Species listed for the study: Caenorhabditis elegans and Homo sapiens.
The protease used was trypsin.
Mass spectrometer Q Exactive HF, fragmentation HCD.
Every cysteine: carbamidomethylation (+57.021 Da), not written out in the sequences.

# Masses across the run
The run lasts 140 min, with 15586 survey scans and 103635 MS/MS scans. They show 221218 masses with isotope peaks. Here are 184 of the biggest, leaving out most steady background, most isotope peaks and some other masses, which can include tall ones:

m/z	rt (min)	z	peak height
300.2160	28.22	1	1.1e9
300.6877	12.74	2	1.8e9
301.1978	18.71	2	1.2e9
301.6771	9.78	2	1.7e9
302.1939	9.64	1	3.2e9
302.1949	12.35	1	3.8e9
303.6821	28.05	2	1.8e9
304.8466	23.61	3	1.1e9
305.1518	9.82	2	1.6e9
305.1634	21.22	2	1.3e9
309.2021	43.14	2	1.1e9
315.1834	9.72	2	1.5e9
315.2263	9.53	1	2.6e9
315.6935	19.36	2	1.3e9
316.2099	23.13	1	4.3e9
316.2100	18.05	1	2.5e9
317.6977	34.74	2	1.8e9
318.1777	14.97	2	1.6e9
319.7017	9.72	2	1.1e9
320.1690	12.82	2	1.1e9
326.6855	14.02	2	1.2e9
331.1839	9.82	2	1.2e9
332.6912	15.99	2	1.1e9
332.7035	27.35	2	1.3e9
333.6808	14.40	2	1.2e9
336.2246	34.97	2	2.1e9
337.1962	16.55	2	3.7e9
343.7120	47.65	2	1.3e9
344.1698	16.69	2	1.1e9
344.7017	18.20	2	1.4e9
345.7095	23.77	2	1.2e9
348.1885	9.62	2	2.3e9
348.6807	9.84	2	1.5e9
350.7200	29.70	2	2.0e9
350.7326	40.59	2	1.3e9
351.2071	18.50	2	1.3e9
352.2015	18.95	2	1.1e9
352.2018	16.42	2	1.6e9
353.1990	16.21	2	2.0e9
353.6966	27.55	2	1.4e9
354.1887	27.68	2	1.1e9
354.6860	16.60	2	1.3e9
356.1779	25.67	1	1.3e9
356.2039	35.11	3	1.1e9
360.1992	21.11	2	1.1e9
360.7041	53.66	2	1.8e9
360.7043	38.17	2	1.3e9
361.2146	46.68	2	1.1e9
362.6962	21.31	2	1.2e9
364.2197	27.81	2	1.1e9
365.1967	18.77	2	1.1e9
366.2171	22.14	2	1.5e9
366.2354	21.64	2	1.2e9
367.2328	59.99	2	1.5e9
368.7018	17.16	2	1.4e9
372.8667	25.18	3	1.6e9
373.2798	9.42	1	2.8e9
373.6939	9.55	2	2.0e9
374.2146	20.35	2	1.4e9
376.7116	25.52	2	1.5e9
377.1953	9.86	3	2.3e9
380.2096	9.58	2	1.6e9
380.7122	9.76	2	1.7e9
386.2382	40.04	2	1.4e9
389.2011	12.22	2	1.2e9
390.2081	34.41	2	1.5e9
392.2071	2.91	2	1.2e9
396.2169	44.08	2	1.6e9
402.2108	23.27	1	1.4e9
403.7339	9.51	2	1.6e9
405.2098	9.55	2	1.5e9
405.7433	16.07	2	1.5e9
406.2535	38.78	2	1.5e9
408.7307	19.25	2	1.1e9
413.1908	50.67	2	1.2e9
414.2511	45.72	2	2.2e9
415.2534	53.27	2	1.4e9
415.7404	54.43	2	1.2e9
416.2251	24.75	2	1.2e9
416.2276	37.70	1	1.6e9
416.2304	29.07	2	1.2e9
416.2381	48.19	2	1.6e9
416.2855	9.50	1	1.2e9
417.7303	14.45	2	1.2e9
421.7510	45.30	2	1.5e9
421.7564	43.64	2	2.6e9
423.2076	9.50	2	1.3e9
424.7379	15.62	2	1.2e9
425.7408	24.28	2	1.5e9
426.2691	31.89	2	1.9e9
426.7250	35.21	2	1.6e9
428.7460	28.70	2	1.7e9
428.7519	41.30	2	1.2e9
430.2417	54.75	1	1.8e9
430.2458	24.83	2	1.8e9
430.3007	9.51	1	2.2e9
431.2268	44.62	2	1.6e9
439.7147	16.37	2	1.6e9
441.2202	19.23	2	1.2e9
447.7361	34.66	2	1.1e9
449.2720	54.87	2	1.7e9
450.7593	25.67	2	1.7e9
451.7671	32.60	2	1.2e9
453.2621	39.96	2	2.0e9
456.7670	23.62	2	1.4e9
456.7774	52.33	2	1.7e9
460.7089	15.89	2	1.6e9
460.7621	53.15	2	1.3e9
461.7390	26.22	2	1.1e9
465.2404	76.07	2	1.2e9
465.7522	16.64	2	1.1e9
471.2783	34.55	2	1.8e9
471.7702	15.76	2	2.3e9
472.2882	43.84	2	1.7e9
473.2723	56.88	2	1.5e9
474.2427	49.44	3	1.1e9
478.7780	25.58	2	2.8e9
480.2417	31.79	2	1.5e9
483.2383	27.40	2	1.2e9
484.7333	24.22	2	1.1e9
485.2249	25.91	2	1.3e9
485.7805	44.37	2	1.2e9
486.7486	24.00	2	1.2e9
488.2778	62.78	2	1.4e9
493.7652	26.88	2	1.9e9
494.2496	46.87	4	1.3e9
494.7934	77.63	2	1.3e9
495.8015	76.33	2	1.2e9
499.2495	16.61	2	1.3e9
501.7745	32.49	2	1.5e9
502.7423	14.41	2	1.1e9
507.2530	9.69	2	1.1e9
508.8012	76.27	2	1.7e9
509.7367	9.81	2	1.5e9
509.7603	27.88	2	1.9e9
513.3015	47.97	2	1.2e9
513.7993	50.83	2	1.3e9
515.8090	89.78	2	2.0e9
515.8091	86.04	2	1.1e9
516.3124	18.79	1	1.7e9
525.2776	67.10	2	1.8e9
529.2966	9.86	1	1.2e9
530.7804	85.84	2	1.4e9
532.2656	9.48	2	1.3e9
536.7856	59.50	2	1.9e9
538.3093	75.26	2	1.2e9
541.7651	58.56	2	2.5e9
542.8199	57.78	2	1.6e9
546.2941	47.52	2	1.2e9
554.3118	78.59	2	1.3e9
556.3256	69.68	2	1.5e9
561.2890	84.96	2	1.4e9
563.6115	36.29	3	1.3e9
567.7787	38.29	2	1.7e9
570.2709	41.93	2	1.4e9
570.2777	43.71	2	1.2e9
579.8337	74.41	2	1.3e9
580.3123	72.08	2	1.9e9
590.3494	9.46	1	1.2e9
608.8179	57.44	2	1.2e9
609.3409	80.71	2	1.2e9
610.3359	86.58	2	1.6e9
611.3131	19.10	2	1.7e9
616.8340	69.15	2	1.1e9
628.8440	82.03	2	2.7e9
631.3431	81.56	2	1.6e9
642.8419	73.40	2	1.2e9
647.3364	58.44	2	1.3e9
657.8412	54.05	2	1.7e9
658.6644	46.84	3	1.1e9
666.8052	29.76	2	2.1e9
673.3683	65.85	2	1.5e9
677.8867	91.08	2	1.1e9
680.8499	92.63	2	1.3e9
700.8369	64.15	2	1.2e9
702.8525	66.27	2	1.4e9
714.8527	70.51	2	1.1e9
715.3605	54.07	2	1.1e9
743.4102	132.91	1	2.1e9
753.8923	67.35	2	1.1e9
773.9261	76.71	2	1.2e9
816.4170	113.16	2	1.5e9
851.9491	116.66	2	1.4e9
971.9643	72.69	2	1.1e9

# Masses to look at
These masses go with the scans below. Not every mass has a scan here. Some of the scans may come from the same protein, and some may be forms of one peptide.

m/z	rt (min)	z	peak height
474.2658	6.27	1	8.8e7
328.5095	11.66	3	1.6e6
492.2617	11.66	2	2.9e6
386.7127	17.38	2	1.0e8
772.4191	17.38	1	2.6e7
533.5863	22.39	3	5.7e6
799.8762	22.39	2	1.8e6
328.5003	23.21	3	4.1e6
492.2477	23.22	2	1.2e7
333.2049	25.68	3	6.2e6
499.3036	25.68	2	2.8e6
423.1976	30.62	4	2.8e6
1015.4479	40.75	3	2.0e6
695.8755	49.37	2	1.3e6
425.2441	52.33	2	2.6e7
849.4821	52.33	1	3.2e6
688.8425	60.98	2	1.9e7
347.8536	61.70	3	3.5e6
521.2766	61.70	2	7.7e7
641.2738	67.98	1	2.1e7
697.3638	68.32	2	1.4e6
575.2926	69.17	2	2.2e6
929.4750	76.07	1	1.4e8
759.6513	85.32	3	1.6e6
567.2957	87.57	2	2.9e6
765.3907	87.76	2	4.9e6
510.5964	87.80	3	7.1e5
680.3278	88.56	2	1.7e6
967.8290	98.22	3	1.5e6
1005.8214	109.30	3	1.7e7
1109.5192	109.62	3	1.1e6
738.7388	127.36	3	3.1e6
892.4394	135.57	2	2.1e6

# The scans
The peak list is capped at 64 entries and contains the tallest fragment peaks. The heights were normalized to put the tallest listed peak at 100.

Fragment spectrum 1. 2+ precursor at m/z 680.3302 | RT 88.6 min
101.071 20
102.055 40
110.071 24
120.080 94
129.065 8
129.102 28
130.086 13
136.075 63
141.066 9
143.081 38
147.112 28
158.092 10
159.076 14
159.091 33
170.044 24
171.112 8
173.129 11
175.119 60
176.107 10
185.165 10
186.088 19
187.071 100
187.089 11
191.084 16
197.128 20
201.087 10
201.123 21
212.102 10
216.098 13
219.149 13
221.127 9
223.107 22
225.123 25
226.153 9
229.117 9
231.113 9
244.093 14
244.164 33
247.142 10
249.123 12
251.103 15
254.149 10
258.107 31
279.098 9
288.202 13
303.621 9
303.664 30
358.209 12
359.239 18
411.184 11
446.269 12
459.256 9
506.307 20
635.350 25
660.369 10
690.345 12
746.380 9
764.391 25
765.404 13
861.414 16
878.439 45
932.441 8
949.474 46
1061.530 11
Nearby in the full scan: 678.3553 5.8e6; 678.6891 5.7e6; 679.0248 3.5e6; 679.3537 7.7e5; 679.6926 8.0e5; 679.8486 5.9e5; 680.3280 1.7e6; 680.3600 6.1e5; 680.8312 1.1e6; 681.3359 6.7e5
Top candidate: (-17.03)-QLGEANEEFALR (99%)
Source protein: Lipid droplet-regulating VLDL assembly factor AUP1 (AUP1, Q9Y679, Homo sapiens)
Annotation: y1 +R at 175.119 | y2 +L at 288.202 | y3 +A at 359.239 | y4 +F at 506.307 | y5 +E at 635.350 | y6 +E at 764.391 | y7 +N at 878.439 | y8 +A at 949.474 | b2 +(-17.03)-QL at 225.123 | b4 +GE at 411.184 | y1-NH3 at 158.092 | y6-H2O at 746.380 | y7-NH3 at 861.414 | y8-NH3 at 932.441 | a2 at 197.128 | a3 at 254.149 | internal-GEA at 258.107 | immonium Q at 101.071 | immonium E at 102.055 | immonium F at 120.080

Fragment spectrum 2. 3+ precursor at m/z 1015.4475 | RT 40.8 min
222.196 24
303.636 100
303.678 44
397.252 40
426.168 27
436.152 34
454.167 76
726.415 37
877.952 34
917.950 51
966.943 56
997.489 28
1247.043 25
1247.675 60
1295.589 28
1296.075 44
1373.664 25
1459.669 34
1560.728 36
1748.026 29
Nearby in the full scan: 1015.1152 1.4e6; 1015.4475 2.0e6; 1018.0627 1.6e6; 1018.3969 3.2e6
Top candidate: NDSHPSSDKEEGEATSDSESEVSEIHIK at M+1 (60%)
Source protein: NK-tumor recognition protein (NKTR, P30414, Homo sapiens), if the peptide is right
Annotation: y3 +HIK at 397.252 | y6 +SEI at 726.415 | y13 at 1459.669 | y14 +T at 1560.728 | y23++ at 1247.043 | y24++ +P at 1295.589 | b4 at 454.167 | b4-H2O at 436.152 | a4 at 426.168

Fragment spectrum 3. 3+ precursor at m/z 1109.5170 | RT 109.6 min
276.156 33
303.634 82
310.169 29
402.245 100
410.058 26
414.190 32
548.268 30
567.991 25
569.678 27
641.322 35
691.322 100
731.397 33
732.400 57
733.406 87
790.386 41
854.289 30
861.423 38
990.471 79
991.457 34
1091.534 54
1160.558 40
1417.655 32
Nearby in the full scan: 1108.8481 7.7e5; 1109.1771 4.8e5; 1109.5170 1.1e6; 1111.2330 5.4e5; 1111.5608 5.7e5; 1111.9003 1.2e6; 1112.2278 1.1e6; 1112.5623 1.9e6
Top candidate: NVLSSLAVYAEDSEPESDGEAGIEAVGSAAEEK at M+3 (60%)
Source protein: SAP30-binding protein (SAP30BP, Q9UHR5, Homo sapiens), if the peptide is right
Annotation: y2 +EK at 276.156 | y7 at 691.322 | y8 +V at 790.386 | y9 +A at 861.423 | y10 +E at 990.471 | y12 +GI at 1160.558 | y15 +GEA at 1417.655 | b3-NH3 at 310.169

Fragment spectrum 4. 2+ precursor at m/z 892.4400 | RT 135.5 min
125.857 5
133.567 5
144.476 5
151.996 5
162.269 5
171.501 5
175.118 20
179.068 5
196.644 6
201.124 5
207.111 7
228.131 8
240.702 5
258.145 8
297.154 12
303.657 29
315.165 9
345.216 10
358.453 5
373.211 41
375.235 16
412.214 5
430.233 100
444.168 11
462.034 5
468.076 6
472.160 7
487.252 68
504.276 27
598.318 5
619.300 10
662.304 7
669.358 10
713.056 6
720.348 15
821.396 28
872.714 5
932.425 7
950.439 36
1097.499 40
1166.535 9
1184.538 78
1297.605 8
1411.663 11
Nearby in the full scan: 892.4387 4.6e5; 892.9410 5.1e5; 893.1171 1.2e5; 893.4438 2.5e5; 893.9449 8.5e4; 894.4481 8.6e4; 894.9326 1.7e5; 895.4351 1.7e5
Top candidate: no reliable match

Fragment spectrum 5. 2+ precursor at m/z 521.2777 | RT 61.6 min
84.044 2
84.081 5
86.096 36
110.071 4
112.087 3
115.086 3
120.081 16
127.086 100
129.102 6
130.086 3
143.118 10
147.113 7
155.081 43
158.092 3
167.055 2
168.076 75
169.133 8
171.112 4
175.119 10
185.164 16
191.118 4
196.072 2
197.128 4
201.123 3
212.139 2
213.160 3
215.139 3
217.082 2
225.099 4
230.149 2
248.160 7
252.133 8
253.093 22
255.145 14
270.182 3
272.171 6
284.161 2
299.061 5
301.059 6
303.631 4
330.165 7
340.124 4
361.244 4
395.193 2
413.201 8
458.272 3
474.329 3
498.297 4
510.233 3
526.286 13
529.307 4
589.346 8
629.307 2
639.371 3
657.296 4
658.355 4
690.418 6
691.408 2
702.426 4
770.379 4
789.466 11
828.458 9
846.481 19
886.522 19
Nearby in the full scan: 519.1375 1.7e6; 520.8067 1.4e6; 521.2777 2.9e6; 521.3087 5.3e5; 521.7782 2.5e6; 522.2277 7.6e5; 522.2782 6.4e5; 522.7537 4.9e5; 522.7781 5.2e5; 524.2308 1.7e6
Top candidate: TFFNFLPR (98%)
Source protein: Sulfatase domain-containing protein (CELE_T23E1.1, O45205, Caenorhabditis elegans)
Annotation: y1 +R at 175.119 | y2 +P at 272.171 | b4 at 510.233 | b5 +F at 657.296 | b6 +L at 770.379 | y1-NH3 at 158.092 | y2-NH3 at 255.145 | a5 at 629.307 | immonium L/I at 86.096 | immonium R-NH3 at 112.087 | immonium F at 120.081

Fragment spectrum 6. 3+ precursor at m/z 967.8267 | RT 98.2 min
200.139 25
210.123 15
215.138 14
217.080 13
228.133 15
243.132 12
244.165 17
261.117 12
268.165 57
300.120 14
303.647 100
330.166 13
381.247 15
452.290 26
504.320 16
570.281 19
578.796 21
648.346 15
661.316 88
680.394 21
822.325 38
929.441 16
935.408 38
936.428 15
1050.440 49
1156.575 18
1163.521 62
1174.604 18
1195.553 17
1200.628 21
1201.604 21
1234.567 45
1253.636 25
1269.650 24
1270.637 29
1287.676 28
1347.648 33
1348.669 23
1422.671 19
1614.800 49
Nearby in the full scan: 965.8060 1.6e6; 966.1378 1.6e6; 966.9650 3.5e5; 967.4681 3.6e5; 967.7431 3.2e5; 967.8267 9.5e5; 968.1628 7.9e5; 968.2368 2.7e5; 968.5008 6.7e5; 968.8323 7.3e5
Top candidate: QVASHVGLHSASIPGILALDLCPSDTN(+0.98)K (80%)
Source protein: Pre-mRNA-processing factor 19 (PRPF19, Q9UMS4, Homo sapiens), if the peptide is right
Annotation: y7 at 822.325 | y8 +L at 935.408 | y9 +D at 1050.440 | y10 +L at 1163.521 | y11 +A at 1234.567 | y12 +L at 1347.648 | y15 +PGI at 1614.800 | b2 +QV at 228.133 | b12 at 1174.604 | b13 +I at 1287.676 | b2-H2O at 210.123 | b12-H2O at 1156.575 | b12-H2O++ at 578.796 | b13-H2O at 1269.650 | b13-NH3 at 1270.637 | a2 at 200.139 | internal-DT at 217.080 | internal-IPG at 268.165 | internal-PSD at 300.120 | internal-IPGI at 381.247

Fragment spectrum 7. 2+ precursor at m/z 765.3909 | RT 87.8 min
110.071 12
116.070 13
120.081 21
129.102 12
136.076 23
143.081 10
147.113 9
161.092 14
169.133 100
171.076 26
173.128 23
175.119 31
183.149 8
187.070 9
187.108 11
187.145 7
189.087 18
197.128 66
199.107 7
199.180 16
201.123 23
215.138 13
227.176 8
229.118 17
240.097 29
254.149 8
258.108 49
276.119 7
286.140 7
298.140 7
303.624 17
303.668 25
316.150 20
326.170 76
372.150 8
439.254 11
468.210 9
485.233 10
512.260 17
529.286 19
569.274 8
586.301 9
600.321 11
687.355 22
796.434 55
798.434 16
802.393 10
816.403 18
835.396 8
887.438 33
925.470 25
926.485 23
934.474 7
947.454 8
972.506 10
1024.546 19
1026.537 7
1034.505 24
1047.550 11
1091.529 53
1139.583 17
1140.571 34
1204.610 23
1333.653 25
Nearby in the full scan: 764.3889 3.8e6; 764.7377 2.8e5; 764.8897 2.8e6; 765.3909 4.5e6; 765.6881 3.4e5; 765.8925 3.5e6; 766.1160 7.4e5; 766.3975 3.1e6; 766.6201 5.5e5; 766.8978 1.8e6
Top candidate: PVELGFAESAPAWR (99%)
Source protein: Programmed cell death protein 2 (PDCD2, Q16342, Homo sapiens)
Annotation: y1 +R at 175.119 | y4 +PAW at 529.286 | y5 +A at 600.321 | y6 +S at 687.355 | y7 +E at 816.403 | y8 +A at 887.438 | y9 +F at 1034.505 | y10 +G at 1091.529 | y11 +L at 1204.610 | y12 +E at 1333.653 | b2 +PV at 197.128 | b3 +E at 326.170 | b4 +L at 439.254 | y4-NH3 at 512.260 | a2 at 169.133 | internal-VE-CO at 201.123 | internal-VE at 229.118 | immonium F at 120.081

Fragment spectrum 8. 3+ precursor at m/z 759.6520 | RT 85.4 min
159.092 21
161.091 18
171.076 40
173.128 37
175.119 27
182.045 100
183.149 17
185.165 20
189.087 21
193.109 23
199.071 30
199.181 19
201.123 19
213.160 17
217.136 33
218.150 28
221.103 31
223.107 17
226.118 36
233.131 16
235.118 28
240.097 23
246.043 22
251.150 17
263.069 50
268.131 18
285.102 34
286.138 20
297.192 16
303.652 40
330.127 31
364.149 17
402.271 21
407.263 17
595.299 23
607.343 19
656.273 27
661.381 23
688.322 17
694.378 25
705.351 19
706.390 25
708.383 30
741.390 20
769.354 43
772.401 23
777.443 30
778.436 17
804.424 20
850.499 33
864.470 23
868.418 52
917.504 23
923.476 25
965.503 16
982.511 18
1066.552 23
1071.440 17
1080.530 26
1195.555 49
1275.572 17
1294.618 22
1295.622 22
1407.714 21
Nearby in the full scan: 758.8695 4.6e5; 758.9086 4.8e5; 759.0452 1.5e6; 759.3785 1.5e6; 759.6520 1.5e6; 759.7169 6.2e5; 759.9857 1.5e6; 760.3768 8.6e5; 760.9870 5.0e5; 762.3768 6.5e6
Top candidate: DM(+15.99)FDPHGWSEDSYYEALAK (90%)
Source protein: SAP30-binding protein (SAP30BP, Q9UHR5, Homo sapiens)
Annotation: y2 +AK at 218.150 | y4 +AL at 402.271 | y6 +YE at 694.378 | y11 at 1275.572 | b2 +DM(+15.99) at 263.069 | y2-NH3 at 201.123 | b2-CH4SO at 199.071 | immonium W at 159.092

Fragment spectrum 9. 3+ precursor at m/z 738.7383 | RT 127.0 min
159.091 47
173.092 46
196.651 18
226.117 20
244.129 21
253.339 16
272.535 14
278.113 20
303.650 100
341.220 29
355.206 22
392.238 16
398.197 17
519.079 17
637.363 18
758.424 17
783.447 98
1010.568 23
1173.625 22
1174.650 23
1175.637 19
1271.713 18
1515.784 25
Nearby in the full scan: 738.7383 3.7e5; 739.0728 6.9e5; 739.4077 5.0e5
Top candidate: TAATAGIIGWVYGGIPAFIHAK (90%)
Source protein: Complex I assembly factor TIMMDC1, mitochondrial (TIMMDC1, Q9NPL8, Homo sapiens)
Annotation: y3 +HAK at 355.206 | y7 at 783.447 | y10 +GGI at 1010.568 | y11 +Y at 1173.625 | y14 +GWV at 1515.784 | y14++ at 758.424 | b2 +TA at 173.092 | b3 +A at 244.129 | b3-H2O at 226.117 | b5-H2O at 398.197 | internal-YGG at 278.113 | immonium W at 159.091

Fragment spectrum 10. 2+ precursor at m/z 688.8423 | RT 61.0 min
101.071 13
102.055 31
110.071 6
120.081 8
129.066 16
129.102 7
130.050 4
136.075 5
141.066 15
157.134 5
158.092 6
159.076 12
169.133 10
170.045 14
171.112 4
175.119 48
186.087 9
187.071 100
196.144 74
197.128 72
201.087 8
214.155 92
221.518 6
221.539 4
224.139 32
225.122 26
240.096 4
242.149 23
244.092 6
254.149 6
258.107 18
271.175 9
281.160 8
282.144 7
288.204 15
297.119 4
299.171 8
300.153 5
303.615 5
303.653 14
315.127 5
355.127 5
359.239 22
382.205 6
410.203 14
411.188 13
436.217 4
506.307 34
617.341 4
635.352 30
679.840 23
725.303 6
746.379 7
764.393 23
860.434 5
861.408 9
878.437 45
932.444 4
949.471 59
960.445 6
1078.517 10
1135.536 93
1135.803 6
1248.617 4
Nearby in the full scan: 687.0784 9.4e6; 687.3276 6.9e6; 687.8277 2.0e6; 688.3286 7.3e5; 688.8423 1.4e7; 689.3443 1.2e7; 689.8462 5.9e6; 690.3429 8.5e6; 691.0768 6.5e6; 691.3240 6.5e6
Against scan 1, this peptide measures about 17.02 Da heavier. The peaks in common include that scan's y1, y2, y3, y4, y5, y6, y7 and y8. Shifted by that mass: that scan's b2 to 242.149.
Top candidate: QLGEANEEFALR (99%)
Source protein: Lipid droplet-regulating VLDL assembly factor AUP1 (AUP1, Q9Y679, Homo sapiens)
Annotation: y1 +R at 175.119 | y2 +L at 288.204 | y3 +A at 359.239 | y4 +F at 506.307 | y5 +E at 635.352 | y6 +E at 764.393 | y7 +N at 878.437 | y8 +A at 949.471 | y9 +E at 1078.517 | y10 +G at 1135.536 | y11 +L at 1248.617 | b2 +QL at 242.149 | b3 +G at 299.171 | y1-NH3 at 158.092 | y5-H2O at 617.341 | y6-H2O at 746.379 | y7-H2O at 860.434 | y7-NH3 at 861.408 | y8-NH3 at 932.444 | b2-H2O at 224.139 | b2-NH3 at 225.122 | b3-H2O at 281.160 | b3-NH3 at 282.144 | b4-H2O at 410.203 | b4-NH3 at 411.188 | b7-NH3 at 725.303 | a1 at 101.071 | a2 at 214.155 | a3 at 271.175 | precursor-H2O++ at 679.840 | internal-GE-CO at 159.076 | internal-LG at 171.112 | internal-AN at 186.087 | internal-GE at 187.071 | internal-EA at 201.087 | internal-GEA-H2O at 240.096 | internal-NE at 244.092 | internal-GEA at 258.107 | internal-EAN-H2O at 297.119 | internal-LGE at 300.153 | internal-EAN at 315.127 | immonium E at 102.055 | immonium F at 120.081

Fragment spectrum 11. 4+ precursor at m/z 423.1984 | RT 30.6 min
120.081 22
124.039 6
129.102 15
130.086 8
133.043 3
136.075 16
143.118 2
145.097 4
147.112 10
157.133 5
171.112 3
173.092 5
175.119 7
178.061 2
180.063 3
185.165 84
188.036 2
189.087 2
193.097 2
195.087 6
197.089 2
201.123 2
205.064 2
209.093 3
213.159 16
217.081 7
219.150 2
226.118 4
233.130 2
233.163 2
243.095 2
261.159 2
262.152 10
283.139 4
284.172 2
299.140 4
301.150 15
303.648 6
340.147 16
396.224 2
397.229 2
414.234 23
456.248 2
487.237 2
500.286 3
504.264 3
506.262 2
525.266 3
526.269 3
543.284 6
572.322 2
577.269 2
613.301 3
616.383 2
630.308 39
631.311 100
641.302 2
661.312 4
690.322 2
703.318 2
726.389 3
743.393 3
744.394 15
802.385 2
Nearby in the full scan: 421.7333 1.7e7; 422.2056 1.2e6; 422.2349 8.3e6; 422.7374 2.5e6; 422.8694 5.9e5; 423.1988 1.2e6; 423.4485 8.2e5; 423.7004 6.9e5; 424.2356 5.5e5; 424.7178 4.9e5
Top candidate: no peptide assigned

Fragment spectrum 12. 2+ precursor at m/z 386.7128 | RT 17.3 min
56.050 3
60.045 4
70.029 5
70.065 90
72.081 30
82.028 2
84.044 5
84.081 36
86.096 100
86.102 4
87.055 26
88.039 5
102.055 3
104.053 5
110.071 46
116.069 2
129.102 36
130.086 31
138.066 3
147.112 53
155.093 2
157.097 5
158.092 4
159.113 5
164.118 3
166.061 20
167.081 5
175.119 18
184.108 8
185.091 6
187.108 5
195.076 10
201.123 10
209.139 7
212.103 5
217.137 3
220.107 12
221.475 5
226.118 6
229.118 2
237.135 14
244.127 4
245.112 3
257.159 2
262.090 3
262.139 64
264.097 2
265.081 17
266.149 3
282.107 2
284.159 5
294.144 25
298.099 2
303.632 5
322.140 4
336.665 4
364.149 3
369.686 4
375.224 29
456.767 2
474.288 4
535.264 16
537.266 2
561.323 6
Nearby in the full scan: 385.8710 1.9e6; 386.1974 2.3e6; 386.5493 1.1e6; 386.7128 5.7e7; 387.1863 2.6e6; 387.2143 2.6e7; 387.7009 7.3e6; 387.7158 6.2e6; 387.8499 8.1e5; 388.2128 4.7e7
Top candidate: NPSVIDK (95%)
Source protein: Complex I assembly factor TIMMDC1, mitochondrial (TIMMDC1, Q9NPL8, Homo sapiens)
Annotation: y1 +K at 147.112 | y2 +D at 262.139 | y3 +I at 375.224 | y4 +V at 474.288 | y5 +S at 561.323 | b2 +NP at 212.103 | y1-H2O at 129.102 | y1-NH3 at 130.086 | y2-H2O at 244.127 | y2-NH3 at 245.112 | b2-NH3 at 195.076 | b3-NH3 at 282.107 | a1 at 87.055 | a2 at 184.108 | internal-PS-CO at 157.097 | internal-SV-CO at 159.113 | internal-PS-H2O at 167.081 | internal-PS at 185.091 | internal-SV at 187.108 | internal-ID-CO at 201.123 | internal-ID at 229.118 | internal-PSV-H2O at 266.149 | internal-PSV at 284.159 | immonium S at 60.045 | immonium P at 70.065 | immonium V at 72.081 | immonium K-NH3 at 84.081 | immonium L/I at 86.096 | immonium D at 88.039

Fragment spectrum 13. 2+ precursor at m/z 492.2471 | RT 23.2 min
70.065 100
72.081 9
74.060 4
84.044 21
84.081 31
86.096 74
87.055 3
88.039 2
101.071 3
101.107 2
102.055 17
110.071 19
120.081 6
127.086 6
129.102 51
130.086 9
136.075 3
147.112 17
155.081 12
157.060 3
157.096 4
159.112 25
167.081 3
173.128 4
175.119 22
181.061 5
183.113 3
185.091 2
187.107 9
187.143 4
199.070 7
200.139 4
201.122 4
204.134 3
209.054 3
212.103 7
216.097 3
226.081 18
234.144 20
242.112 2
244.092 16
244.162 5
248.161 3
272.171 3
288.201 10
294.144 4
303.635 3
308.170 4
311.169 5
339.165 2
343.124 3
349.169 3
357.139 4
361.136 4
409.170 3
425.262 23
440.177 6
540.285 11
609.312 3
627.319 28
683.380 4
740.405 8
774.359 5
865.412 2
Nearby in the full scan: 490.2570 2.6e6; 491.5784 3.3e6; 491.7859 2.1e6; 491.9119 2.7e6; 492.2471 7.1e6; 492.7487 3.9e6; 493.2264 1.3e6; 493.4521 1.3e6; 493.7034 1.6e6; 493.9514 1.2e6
Top candidate: ENLSDHLR (99%)
Source protein: NK-tumor recognition protein (NKTR, P30414, Homo sapiens)
Annotation: y1 +R at 175.119 | y2 +L at 288.201 | y3 +H at 425.262 | y4 +D at 540.285 | y5 +S at 627.319 | y6 +L at 740.405 | b2 +EN at 244.092 | y5-H2O at 609.312 | b2-H2O at 226.081 | b3-H2O at 339.165 | a1 at 102.055 | a2 at 216.097 | immonium E-H2O at 84.044 | immonium L/I at 86.096 | immonium N at 87.055 | immonium D at 88.039 | immonium H at 110.071

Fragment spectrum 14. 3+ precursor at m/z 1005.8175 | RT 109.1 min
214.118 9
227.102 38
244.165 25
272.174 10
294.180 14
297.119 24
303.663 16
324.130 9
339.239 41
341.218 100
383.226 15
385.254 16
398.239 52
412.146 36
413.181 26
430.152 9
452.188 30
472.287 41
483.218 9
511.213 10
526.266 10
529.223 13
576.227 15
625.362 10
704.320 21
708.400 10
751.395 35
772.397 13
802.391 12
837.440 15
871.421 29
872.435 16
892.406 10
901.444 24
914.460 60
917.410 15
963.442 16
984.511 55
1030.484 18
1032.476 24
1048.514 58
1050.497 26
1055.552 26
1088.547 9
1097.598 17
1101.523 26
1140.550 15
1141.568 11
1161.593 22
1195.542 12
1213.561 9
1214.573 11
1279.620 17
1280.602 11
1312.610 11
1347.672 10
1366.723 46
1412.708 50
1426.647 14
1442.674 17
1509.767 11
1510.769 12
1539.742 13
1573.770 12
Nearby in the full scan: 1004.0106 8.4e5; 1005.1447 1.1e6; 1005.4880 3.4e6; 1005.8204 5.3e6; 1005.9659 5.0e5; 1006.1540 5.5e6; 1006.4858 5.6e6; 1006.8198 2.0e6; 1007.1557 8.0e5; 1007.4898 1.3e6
Top candidate: EGQDVPLKPDAEYPEWLFEM(+15.99)NLGPPK (99%)
Source protein: Large ribosomal subunit protein mL54 (MRPL54, Q6P161, Homo sapiens)
Annotation: y2 +PK at 244.165 | y3 +P at 341.218 | y4 +G at 398.239 | y6 +NL at 625.362 | y7 +M(+15.99) at 772.397 | y8 +E at 901.444 | y9 +F at 1048.514 | y10 +L at 1161.593 | y11 +W at 1347.672 | y13 +PE at 1573.770 | b4 at 430.152 | b5 +V at 529.223 | b12 at 1279.620 | b13 +Y at 1442.674 | b14 +P at 1539.742 | y7-CH4SO at 708.400 | y8-CH4SO at 837.440 | y9-CH4SO at 984.511 | y9-H2O at 1030.484 | y10-CH4SO at 1097.598 | y12-CH4SO at 1412.708 | y13-CH4SO at 1509.767 | b3-H2O at 297.119 | b4-H2O at 412.146 | b5-H2O at 511.213 | b25-NH3++ at 1426.647 | internal-PLK at 339.239 | internal-PEW at 413.181 | internal-PEWL at 526.266 | internal-PDAEY at 576.227 | y13-CH4SO isotope at 1510.769

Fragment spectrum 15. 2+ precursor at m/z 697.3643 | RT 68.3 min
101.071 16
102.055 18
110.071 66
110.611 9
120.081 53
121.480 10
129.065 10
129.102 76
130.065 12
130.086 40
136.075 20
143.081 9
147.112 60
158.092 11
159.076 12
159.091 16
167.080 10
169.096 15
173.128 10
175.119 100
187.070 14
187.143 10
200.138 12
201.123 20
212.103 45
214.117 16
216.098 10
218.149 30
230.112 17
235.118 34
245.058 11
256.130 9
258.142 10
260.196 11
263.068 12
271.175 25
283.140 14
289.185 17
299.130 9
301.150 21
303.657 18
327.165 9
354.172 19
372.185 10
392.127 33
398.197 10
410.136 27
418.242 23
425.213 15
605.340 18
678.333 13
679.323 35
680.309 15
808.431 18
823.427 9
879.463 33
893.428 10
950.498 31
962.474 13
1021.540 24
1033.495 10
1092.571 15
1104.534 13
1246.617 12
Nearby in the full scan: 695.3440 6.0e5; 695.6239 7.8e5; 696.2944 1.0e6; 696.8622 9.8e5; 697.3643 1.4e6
Top candidate: TGAAAAPPHESQKK at M+1 (90%)
Source protein: CCR4-NOT transcription complex subunit 11 (ntl-11, Q9NA34, Caenorhabditis elegans)
Annotation: y1 +K at 147.112 | y8 at 950.498 | y9 +A at 1021.540 | y10 +A at 1092.571 | b2 +TG at 159.076 | b3 +A at 230.112 | b4 +A at 301.150 | b5 +A at 372.185 | b13 at 1246.617 | y1-H2O at 129.102 | y1-NH3 at 130.086 | b3-H2O at 212.103 | b4-H2O at 283.140 | b5-H2O at 354.172 | b6-H2O at 425.213 | internal-AAA at 214.117 | immonium Q at 101.071 | immonium E at 102.055 | immonium H at 110.071

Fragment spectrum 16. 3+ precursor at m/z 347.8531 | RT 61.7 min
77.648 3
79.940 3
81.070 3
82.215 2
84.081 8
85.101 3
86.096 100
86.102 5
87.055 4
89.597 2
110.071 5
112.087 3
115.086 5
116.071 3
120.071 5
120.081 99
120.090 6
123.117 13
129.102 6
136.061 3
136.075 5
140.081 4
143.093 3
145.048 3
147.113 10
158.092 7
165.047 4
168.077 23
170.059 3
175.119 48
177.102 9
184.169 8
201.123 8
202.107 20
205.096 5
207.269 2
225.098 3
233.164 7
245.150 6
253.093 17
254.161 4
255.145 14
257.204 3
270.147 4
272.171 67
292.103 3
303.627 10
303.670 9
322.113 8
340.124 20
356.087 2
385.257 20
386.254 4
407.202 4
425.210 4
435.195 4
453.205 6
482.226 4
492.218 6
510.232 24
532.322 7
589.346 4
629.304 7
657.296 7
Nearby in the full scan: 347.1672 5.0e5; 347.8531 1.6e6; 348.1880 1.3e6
The same neutral mass as scan 5, in a different charge state and at about the same time. Shared peaks include scan 5's b4, b5, y1 and y2.
Top candidate: TFFNFLPR (90%)
Source protein: Sulfatase domain-containing protein (CELE_T23E1.1, O45205, Caenorhabditis elegans)
Annotation: y1 +R at 175.119 | y2 +P at 272.171 | y3 +L at 385.257 | y4 +F at 532.322 | b4 at 510.232 | b5 +F at 657.296 | y1-NH3 at 158.092 | y2-H2O at 254.161 | y2-NH3 at 255.145 | b4-H2O at 492.218 | a5 at 629.304 | immonium L/I at 86.096 | immonium N at 87.055 | immonium R-NH3 at 112.087 | immonium F at 120.081

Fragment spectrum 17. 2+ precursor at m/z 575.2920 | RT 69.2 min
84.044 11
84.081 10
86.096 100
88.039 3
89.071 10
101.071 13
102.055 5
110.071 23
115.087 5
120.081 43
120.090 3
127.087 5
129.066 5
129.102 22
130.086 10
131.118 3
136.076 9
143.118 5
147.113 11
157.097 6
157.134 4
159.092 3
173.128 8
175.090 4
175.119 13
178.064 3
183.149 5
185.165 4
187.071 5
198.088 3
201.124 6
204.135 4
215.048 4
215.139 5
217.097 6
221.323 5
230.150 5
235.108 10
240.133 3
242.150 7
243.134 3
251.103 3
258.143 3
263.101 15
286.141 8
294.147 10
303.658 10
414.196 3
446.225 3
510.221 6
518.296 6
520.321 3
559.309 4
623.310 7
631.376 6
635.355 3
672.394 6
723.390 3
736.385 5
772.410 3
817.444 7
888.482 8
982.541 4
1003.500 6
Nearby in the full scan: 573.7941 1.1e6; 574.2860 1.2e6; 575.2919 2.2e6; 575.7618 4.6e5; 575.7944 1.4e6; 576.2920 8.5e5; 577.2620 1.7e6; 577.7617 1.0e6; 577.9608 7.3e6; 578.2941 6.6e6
Top candidate: DGLQLLTDM(+15.99)K (99%)
Source protein: Pentatricopeptide repeat-containing protein 1, mitochondrial (PTCD1, O75127, Homo sapiens)
Annotation: y1 +K at 147.113 | y2 +M(+15.99) at 294.147 | y4 +TD at 510.221 | y5 +L at 623.310 | y6 +L at 736.385 | b3 +DGL at 286.141 | b4 +Q at 414.196 | y1-H2O at 129.102 | y1-NH3 at 130.086 | y2-CH4SO at 230.150 | y4-CH4SO at 446.225 | y5-CH4SO at 559.309 | y6-CH4SO at 672.394 | b7-H2O at 723.390 | a1 at 88.039 | a3 at 258.143 | immonium Q-NH3 at 84.044 | immonium K-NH3 at 84.081 | immonium L/I at 86.096 | immonium Q at 101.071

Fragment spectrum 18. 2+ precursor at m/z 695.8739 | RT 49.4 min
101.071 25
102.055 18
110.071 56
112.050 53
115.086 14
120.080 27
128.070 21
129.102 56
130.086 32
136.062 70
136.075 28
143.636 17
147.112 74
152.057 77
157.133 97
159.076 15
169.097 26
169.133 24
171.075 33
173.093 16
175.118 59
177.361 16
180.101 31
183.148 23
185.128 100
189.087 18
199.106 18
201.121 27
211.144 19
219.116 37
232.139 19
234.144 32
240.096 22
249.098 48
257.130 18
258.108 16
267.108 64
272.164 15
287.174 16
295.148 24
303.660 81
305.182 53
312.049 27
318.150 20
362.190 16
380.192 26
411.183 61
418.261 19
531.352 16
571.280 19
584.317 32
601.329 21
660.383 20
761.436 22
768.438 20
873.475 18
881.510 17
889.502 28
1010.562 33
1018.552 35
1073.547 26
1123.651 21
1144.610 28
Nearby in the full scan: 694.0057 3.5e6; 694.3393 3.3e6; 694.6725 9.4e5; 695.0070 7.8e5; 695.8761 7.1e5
Top candidate: LASTEQTELLASK (99%)
Source protein: CDK5 regulatory subunit-associated protein 2 (CDK5RAP2, Q96SN8, Homo sapiens)
Annotation: y1 +K at 147.112 | y2 +S at 234.144 | y3 +A at 305.182 | y4 +L at 418.261 | y5 +L at 531.352 | y6 +E at 660.383 | y7 +T at 761.436 | y8 +Q at 889.502 | y9 +E at 1018.552 | b2 +LA at 185.128 | b3 +S at 272.164 | y1-H2O at 129.102 | y1-NH3 at 130.086 | y3-H2O at 287.174 | a2 at 157.133 | immonium Q at 101.071 | immonium E at 102.055

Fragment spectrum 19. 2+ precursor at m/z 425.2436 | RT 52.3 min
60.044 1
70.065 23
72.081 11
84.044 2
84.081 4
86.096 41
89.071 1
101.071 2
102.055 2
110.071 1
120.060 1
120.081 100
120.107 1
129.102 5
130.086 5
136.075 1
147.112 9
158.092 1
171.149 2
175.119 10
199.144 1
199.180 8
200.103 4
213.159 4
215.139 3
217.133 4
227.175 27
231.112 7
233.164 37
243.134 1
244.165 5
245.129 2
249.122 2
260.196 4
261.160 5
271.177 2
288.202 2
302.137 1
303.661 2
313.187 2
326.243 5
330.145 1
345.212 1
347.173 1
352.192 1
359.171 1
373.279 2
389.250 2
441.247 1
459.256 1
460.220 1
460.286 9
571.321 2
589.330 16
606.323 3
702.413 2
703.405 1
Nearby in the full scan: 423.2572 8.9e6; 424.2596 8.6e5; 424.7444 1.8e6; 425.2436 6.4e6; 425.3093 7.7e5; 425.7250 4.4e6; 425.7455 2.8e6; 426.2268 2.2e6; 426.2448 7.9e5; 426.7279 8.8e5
Top candidate: FLEATLR (99%)
Source protein: Glutaminyl-peptide cyclotransferase-like protein (QPCTL, Q9NXS2, Homo sapiens)
Annotation: y1 +R at 175.119 | y2 +L at 288.202 | y3 +T at 389.250 | y4 +A at 460.286 | y5 +E at 589.330 | y6 +L at 702.413 | b2 +FL at 261.160 | y1-NH3 at 158.092 | y2-NH3 at 271.177 | y5-H2O at 571.321 | a2 at 233.164 | internal-TL at 215.139 | internal-LE at 243.134 | internal-EAT at 302.137 | immonium E-H2O at 84.044 | immonium L/I at 86.096 | immonium E at 102.055 | immonium F at 120.081

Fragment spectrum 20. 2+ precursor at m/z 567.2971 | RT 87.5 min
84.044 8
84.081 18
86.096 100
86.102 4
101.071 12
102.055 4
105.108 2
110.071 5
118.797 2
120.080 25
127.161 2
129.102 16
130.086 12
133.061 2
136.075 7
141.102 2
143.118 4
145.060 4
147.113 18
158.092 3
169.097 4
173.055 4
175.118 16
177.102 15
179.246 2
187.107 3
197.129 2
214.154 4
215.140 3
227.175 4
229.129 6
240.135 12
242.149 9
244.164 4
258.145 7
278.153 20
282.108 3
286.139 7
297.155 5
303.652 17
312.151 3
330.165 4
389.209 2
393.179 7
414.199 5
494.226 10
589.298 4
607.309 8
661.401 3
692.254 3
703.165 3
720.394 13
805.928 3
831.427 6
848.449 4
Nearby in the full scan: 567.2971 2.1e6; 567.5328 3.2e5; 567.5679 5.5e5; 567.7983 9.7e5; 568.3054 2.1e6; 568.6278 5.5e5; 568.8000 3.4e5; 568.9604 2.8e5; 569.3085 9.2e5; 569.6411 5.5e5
Against scan 17, this peptide measures about 15.99 Da lighter. The peaks in common include scan 17's b3, b4 and y1. Moved by the same mass: that scan's y2 to 278.153, y4 to 494.226, y5 to 607.309, y6 to 720.394.
Top candidate: DGLQLLTDMK (99%)
Source protein: Pentatricopeptide repeat-containing protein 1, mitochondrial (PTCD1, O75127, Homo sapiens)
Annotation: y1 +K at 147.113 | y2 +M at 278.153 | y3 +D at 393.179 | y4 +T at 494.226 | y5 +L at 607.309 | y6 +L at 720.394 | y7 +Q at 848.449 | b2 +DG at 173.055 | b3 +L at 286.139 | b4 +Q at 414.199 | y1-H2O at 129.102 | y1-NH3 at 130.086 | y5-H2O at 589.298 | y7-NH3 at 831.427 | a2 at 145.060 | a3 at 258.145 | internal-LT-H2O at 197.129 | internal-LQ-CO at 214.154 | internal-LT at 215.140 | internal-LL at 227.175 | internal-LQ at 242.149 | internal-LTD at 330.165 | immonium Q-NH3 at 84.044 | immonium K-NH3 at 84.081 | immonium L/I at 86.096 | immonium Q at 101.071

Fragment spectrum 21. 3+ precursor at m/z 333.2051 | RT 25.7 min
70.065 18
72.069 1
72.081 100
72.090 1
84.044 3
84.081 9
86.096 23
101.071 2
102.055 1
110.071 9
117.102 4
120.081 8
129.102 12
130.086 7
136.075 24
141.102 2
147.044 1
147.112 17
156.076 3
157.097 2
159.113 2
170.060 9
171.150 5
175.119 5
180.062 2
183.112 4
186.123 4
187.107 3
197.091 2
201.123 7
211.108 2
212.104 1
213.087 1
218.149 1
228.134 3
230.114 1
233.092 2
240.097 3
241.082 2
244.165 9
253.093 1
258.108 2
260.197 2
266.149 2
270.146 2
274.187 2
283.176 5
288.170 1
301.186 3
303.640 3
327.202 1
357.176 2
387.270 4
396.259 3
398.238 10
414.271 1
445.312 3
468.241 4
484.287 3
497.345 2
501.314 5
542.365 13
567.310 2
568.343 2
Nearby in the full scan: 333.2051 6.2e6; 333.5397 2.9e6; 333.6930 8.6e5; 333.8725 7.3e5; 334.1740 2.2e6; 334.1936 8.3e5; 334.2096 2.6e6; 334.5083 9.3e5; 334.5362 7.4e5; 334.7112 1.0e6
Top candidate: AGEVPKVGLK (95%)
Source protein: CDK5 regulatory subunit-associated protein 2 (CDK5RAP2, Q96SN8, Homo sapiens)
Annotation: y1 +K at 147.112 | y2 +L at 260.197 | y3++ +G at 159.113 | b3 +AGE at 258.108 | b4 +V at 357.176 | y1-H2O at 129.102 | y1-NH3 at 130.086 | b3-H2O at 240.097 | a2 at 101.071 | a3 at 230.114 | precursor-H2O+++ at 327.202 | internal-VG at 157.097 | immonium P at 70.065 | immonium V at 72.081 | immonium E-H2O at 84.044 | immonium K-NH3 at 84.081 | immonium L/I at 86.096 | immonium E at 102.055

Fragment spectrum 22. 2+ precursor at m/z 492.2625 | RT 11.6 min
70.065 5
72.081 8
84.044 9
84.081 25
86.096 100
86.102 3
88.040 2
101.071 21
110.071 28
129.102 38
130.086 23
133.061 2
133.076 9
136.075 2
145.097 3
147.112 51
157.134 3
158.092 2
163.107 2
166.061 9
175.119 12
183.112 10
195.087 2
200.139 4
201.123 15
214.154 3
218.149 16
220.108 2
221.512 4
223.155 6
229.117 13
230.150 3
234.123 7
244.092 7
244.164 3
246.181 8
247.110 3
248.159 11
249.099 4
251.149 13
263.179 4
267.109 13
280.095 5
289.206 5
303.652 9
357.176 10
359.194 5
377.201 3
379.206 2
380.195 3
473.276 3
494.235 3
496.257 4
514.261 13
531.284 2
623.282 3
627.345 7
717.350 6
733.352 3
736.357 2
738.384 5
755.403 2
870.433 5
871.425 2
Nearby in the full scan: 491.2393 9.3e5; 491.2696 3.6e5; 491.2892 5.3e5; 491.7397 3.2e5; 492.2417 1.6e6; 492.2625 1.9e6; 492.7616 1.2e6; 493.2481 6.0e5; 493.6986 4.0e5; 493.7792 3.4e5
Top candidate: LDQIHETK (99%)
Source protein: Rab-like protein 3 (RABL3, Q5HYI8, Homo sapiens)
Annotation: y1 +K at 147.112 | y2 +T at 248.159 | y3 +E at 377.201 | y4 +H at 514.261 | y5 +I at 627.345 | y6 +Q at 755.403 | y7 +D at 870.433 | b2 +LD at 229.117 | b3 +Q at 357.176 | b6 +IHE at 736.357 | y1-H2O at 129.102 | y1-NH3 at 130.086 | y2-H2O at 230.150 | y3-H2O at 359.194 | a2 at 201.123 | internal-IH-CO at 223.155 | internal-DQ at 244.092 | internal-HE-H2O at 249.099 | internal-IH at 251.149 | internal-HE at 267.109 | internal-QIH at 379.206 | internal-IHE at 380.195 | internal-DQIH at 494.235 | immonium E-H2O at 84.044 | immonium K-NH3 at 84.081 | immonium L/I at 86.096 | immonium D at 88.040 | immonium Q at 101.071 | immonium H at 110.071

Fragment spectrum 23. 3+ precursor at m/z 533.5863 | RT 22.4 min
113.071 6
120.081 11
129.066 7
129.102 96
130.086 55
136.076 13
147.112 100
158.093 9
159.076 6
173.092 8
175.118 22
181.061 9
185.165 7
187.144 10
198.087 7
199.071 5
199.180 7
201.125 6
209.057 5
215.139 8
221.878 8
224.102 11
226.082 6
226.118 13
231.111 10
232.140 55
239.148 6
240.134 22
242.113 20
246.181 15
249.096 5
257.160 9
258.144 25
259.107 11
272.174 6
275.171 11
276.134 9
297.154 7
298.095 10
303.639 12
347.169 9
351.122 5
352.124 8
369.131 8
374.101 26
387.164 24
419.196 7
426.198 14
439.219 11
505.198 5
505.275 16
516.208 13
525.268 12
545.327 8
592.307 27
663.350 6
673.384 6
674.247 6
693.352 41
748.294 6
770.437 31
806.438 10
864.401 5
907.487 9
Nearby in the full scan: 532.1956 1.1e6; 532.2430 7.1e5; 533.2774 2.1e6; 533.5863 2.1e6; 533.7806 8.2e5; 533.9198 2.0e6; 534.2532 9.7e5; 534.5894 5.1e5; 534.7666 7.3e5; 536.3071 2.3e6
Top candidate: QDM(+15.99)ATEHPQAEVVK (90%)
Source protein: NK-tumor recognition protein (NKTR, P30414, Homo sapiens)
Annotation: y1 +K at 147.112 | y2 +V at 246.181 | y5 +AEV at 545.327 | y6 +Q at 673.384 | y7 +P at 770.437 | y8 +H at 907.487 | y1-H2O at 129.102 | y1-NH3 at 130.086 | b2-H2O at 226.082 | b3-NH3 at 374.101 | b6-H2O at 674.247 | internal-PQA at 297.154 | internal-PQAE at 426.198 | internal-PQAEV at 525.268

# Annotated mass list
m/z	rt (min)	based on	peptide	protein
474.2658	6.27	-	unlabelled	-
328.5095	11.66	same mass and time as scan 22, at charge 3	LDQIHETK	RABL3
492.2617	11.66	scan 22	LDQIHETK	RABL3
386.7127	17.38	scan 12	NPSVIDK	TIMMDC1
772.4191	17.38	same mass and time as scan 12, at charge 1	NPSVIDK	TIMMDC1
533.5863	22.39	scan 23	QDM(+15.99)ATEHPQAEVVK	NKTR
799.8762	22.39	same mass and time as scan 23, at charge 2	QDM(+15.99)ATEHPQAEVVK	NKTR
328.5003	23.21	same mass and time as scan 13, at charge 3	ENLSDHLR	NKTR
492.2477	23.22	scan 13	ENLSDHLR	NKTR
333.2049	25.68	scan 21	AGEVPKVGLK	CDK5RAP2
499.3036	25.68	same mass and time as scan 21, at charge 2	AGEVPKVGLK	CDK5RAP2
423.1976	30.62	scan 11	unlabelled	-
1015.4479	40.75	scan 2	NDSHPSSDKEEGEATSDSESEVSEIHIK at M+1 (uncertain)	NKTR, if the peptide is right
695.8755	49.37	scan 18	LASTEQTELLASK	CDK5RAP2
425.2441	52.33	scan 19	FLEATLR	QPCTL
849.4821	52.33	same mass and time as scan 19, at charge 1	FLEATLR	QPCTL
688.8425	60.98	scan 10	QLGEANEEFALR	AUP1
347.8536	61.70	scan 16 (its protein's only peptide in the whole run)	TFFNFLPR	Sulfatase domain-containing protein (O45205) (rests on one peptide)
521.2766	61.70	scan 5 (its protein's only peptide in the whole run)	TFFNFLPR	Sulfatase domain-containing protein (O45205) (rests on one peptide)
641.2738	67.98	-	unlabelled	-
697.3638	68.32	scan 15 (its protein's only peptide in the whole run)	TGAAAAPPHESQKK at M+1	ntl-11 (rests on one peptide)
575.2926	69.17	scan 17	DGLQLLTDM(+15.99)K	PTCD1
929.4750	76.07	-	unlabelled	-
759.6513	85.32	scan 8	DM(+15.99)FDPHGWSEDSYYEALAK	SAP30BP
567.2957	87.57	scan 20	DGLQLLTDMK	PTCD1
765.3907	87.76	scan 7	PVELGFAESAPAWR	PDCD2
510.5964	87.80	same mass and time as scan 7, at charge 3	PVELGFAESAPAWR	PDCD2
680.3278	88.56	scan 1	(-17.03)-QLGEANEEFALR	AUP1
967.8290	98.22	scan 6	QVASHVGLHSASIPGILALDLCPSDTN(+0.98)K (uncertain)	PRPF19, if the peptide is right
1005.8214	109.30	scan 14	EGQDVPLKPDAEYPEWLFEM(+15.99)NLGPPK	MRPL54
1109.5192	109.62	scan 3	NVLSSLAVYAEDSEPESDGEAGIEAVGSAAEEK at M+3 (uncertain)	SAP30BP, if the peptide is right
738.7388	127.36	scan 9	TAATAGIIGWVYGGIPAFIHAK	TIMMDC1
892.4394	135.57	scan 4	unlabelled	-

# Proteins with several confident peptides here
- Scans 9 and 12: 2 peptides of Complex I assembly factor TIMMDC1, mitochondrial (TIMMDC1, Q9NPL8, Homo sapiens). These scans cover residues 80-101 and 275-281 of its 285 residues.
- Scans 13 and 23: 2 peptides of NK-tumor recognition protein (NKTR, P30414, Homo sapiens). These scans cover residues 863-870 and 1164-1177 of its 1462 residues. Scan 2 may belong here too.
- Scans 18 and 21: 2 peptides of CDK5 regulatory subunit-associated protein 2 (CDK5RAP2, Q96SN8, Homo sapiens). These scans cover residues 695-707 and 860-869 of its 1893 residues.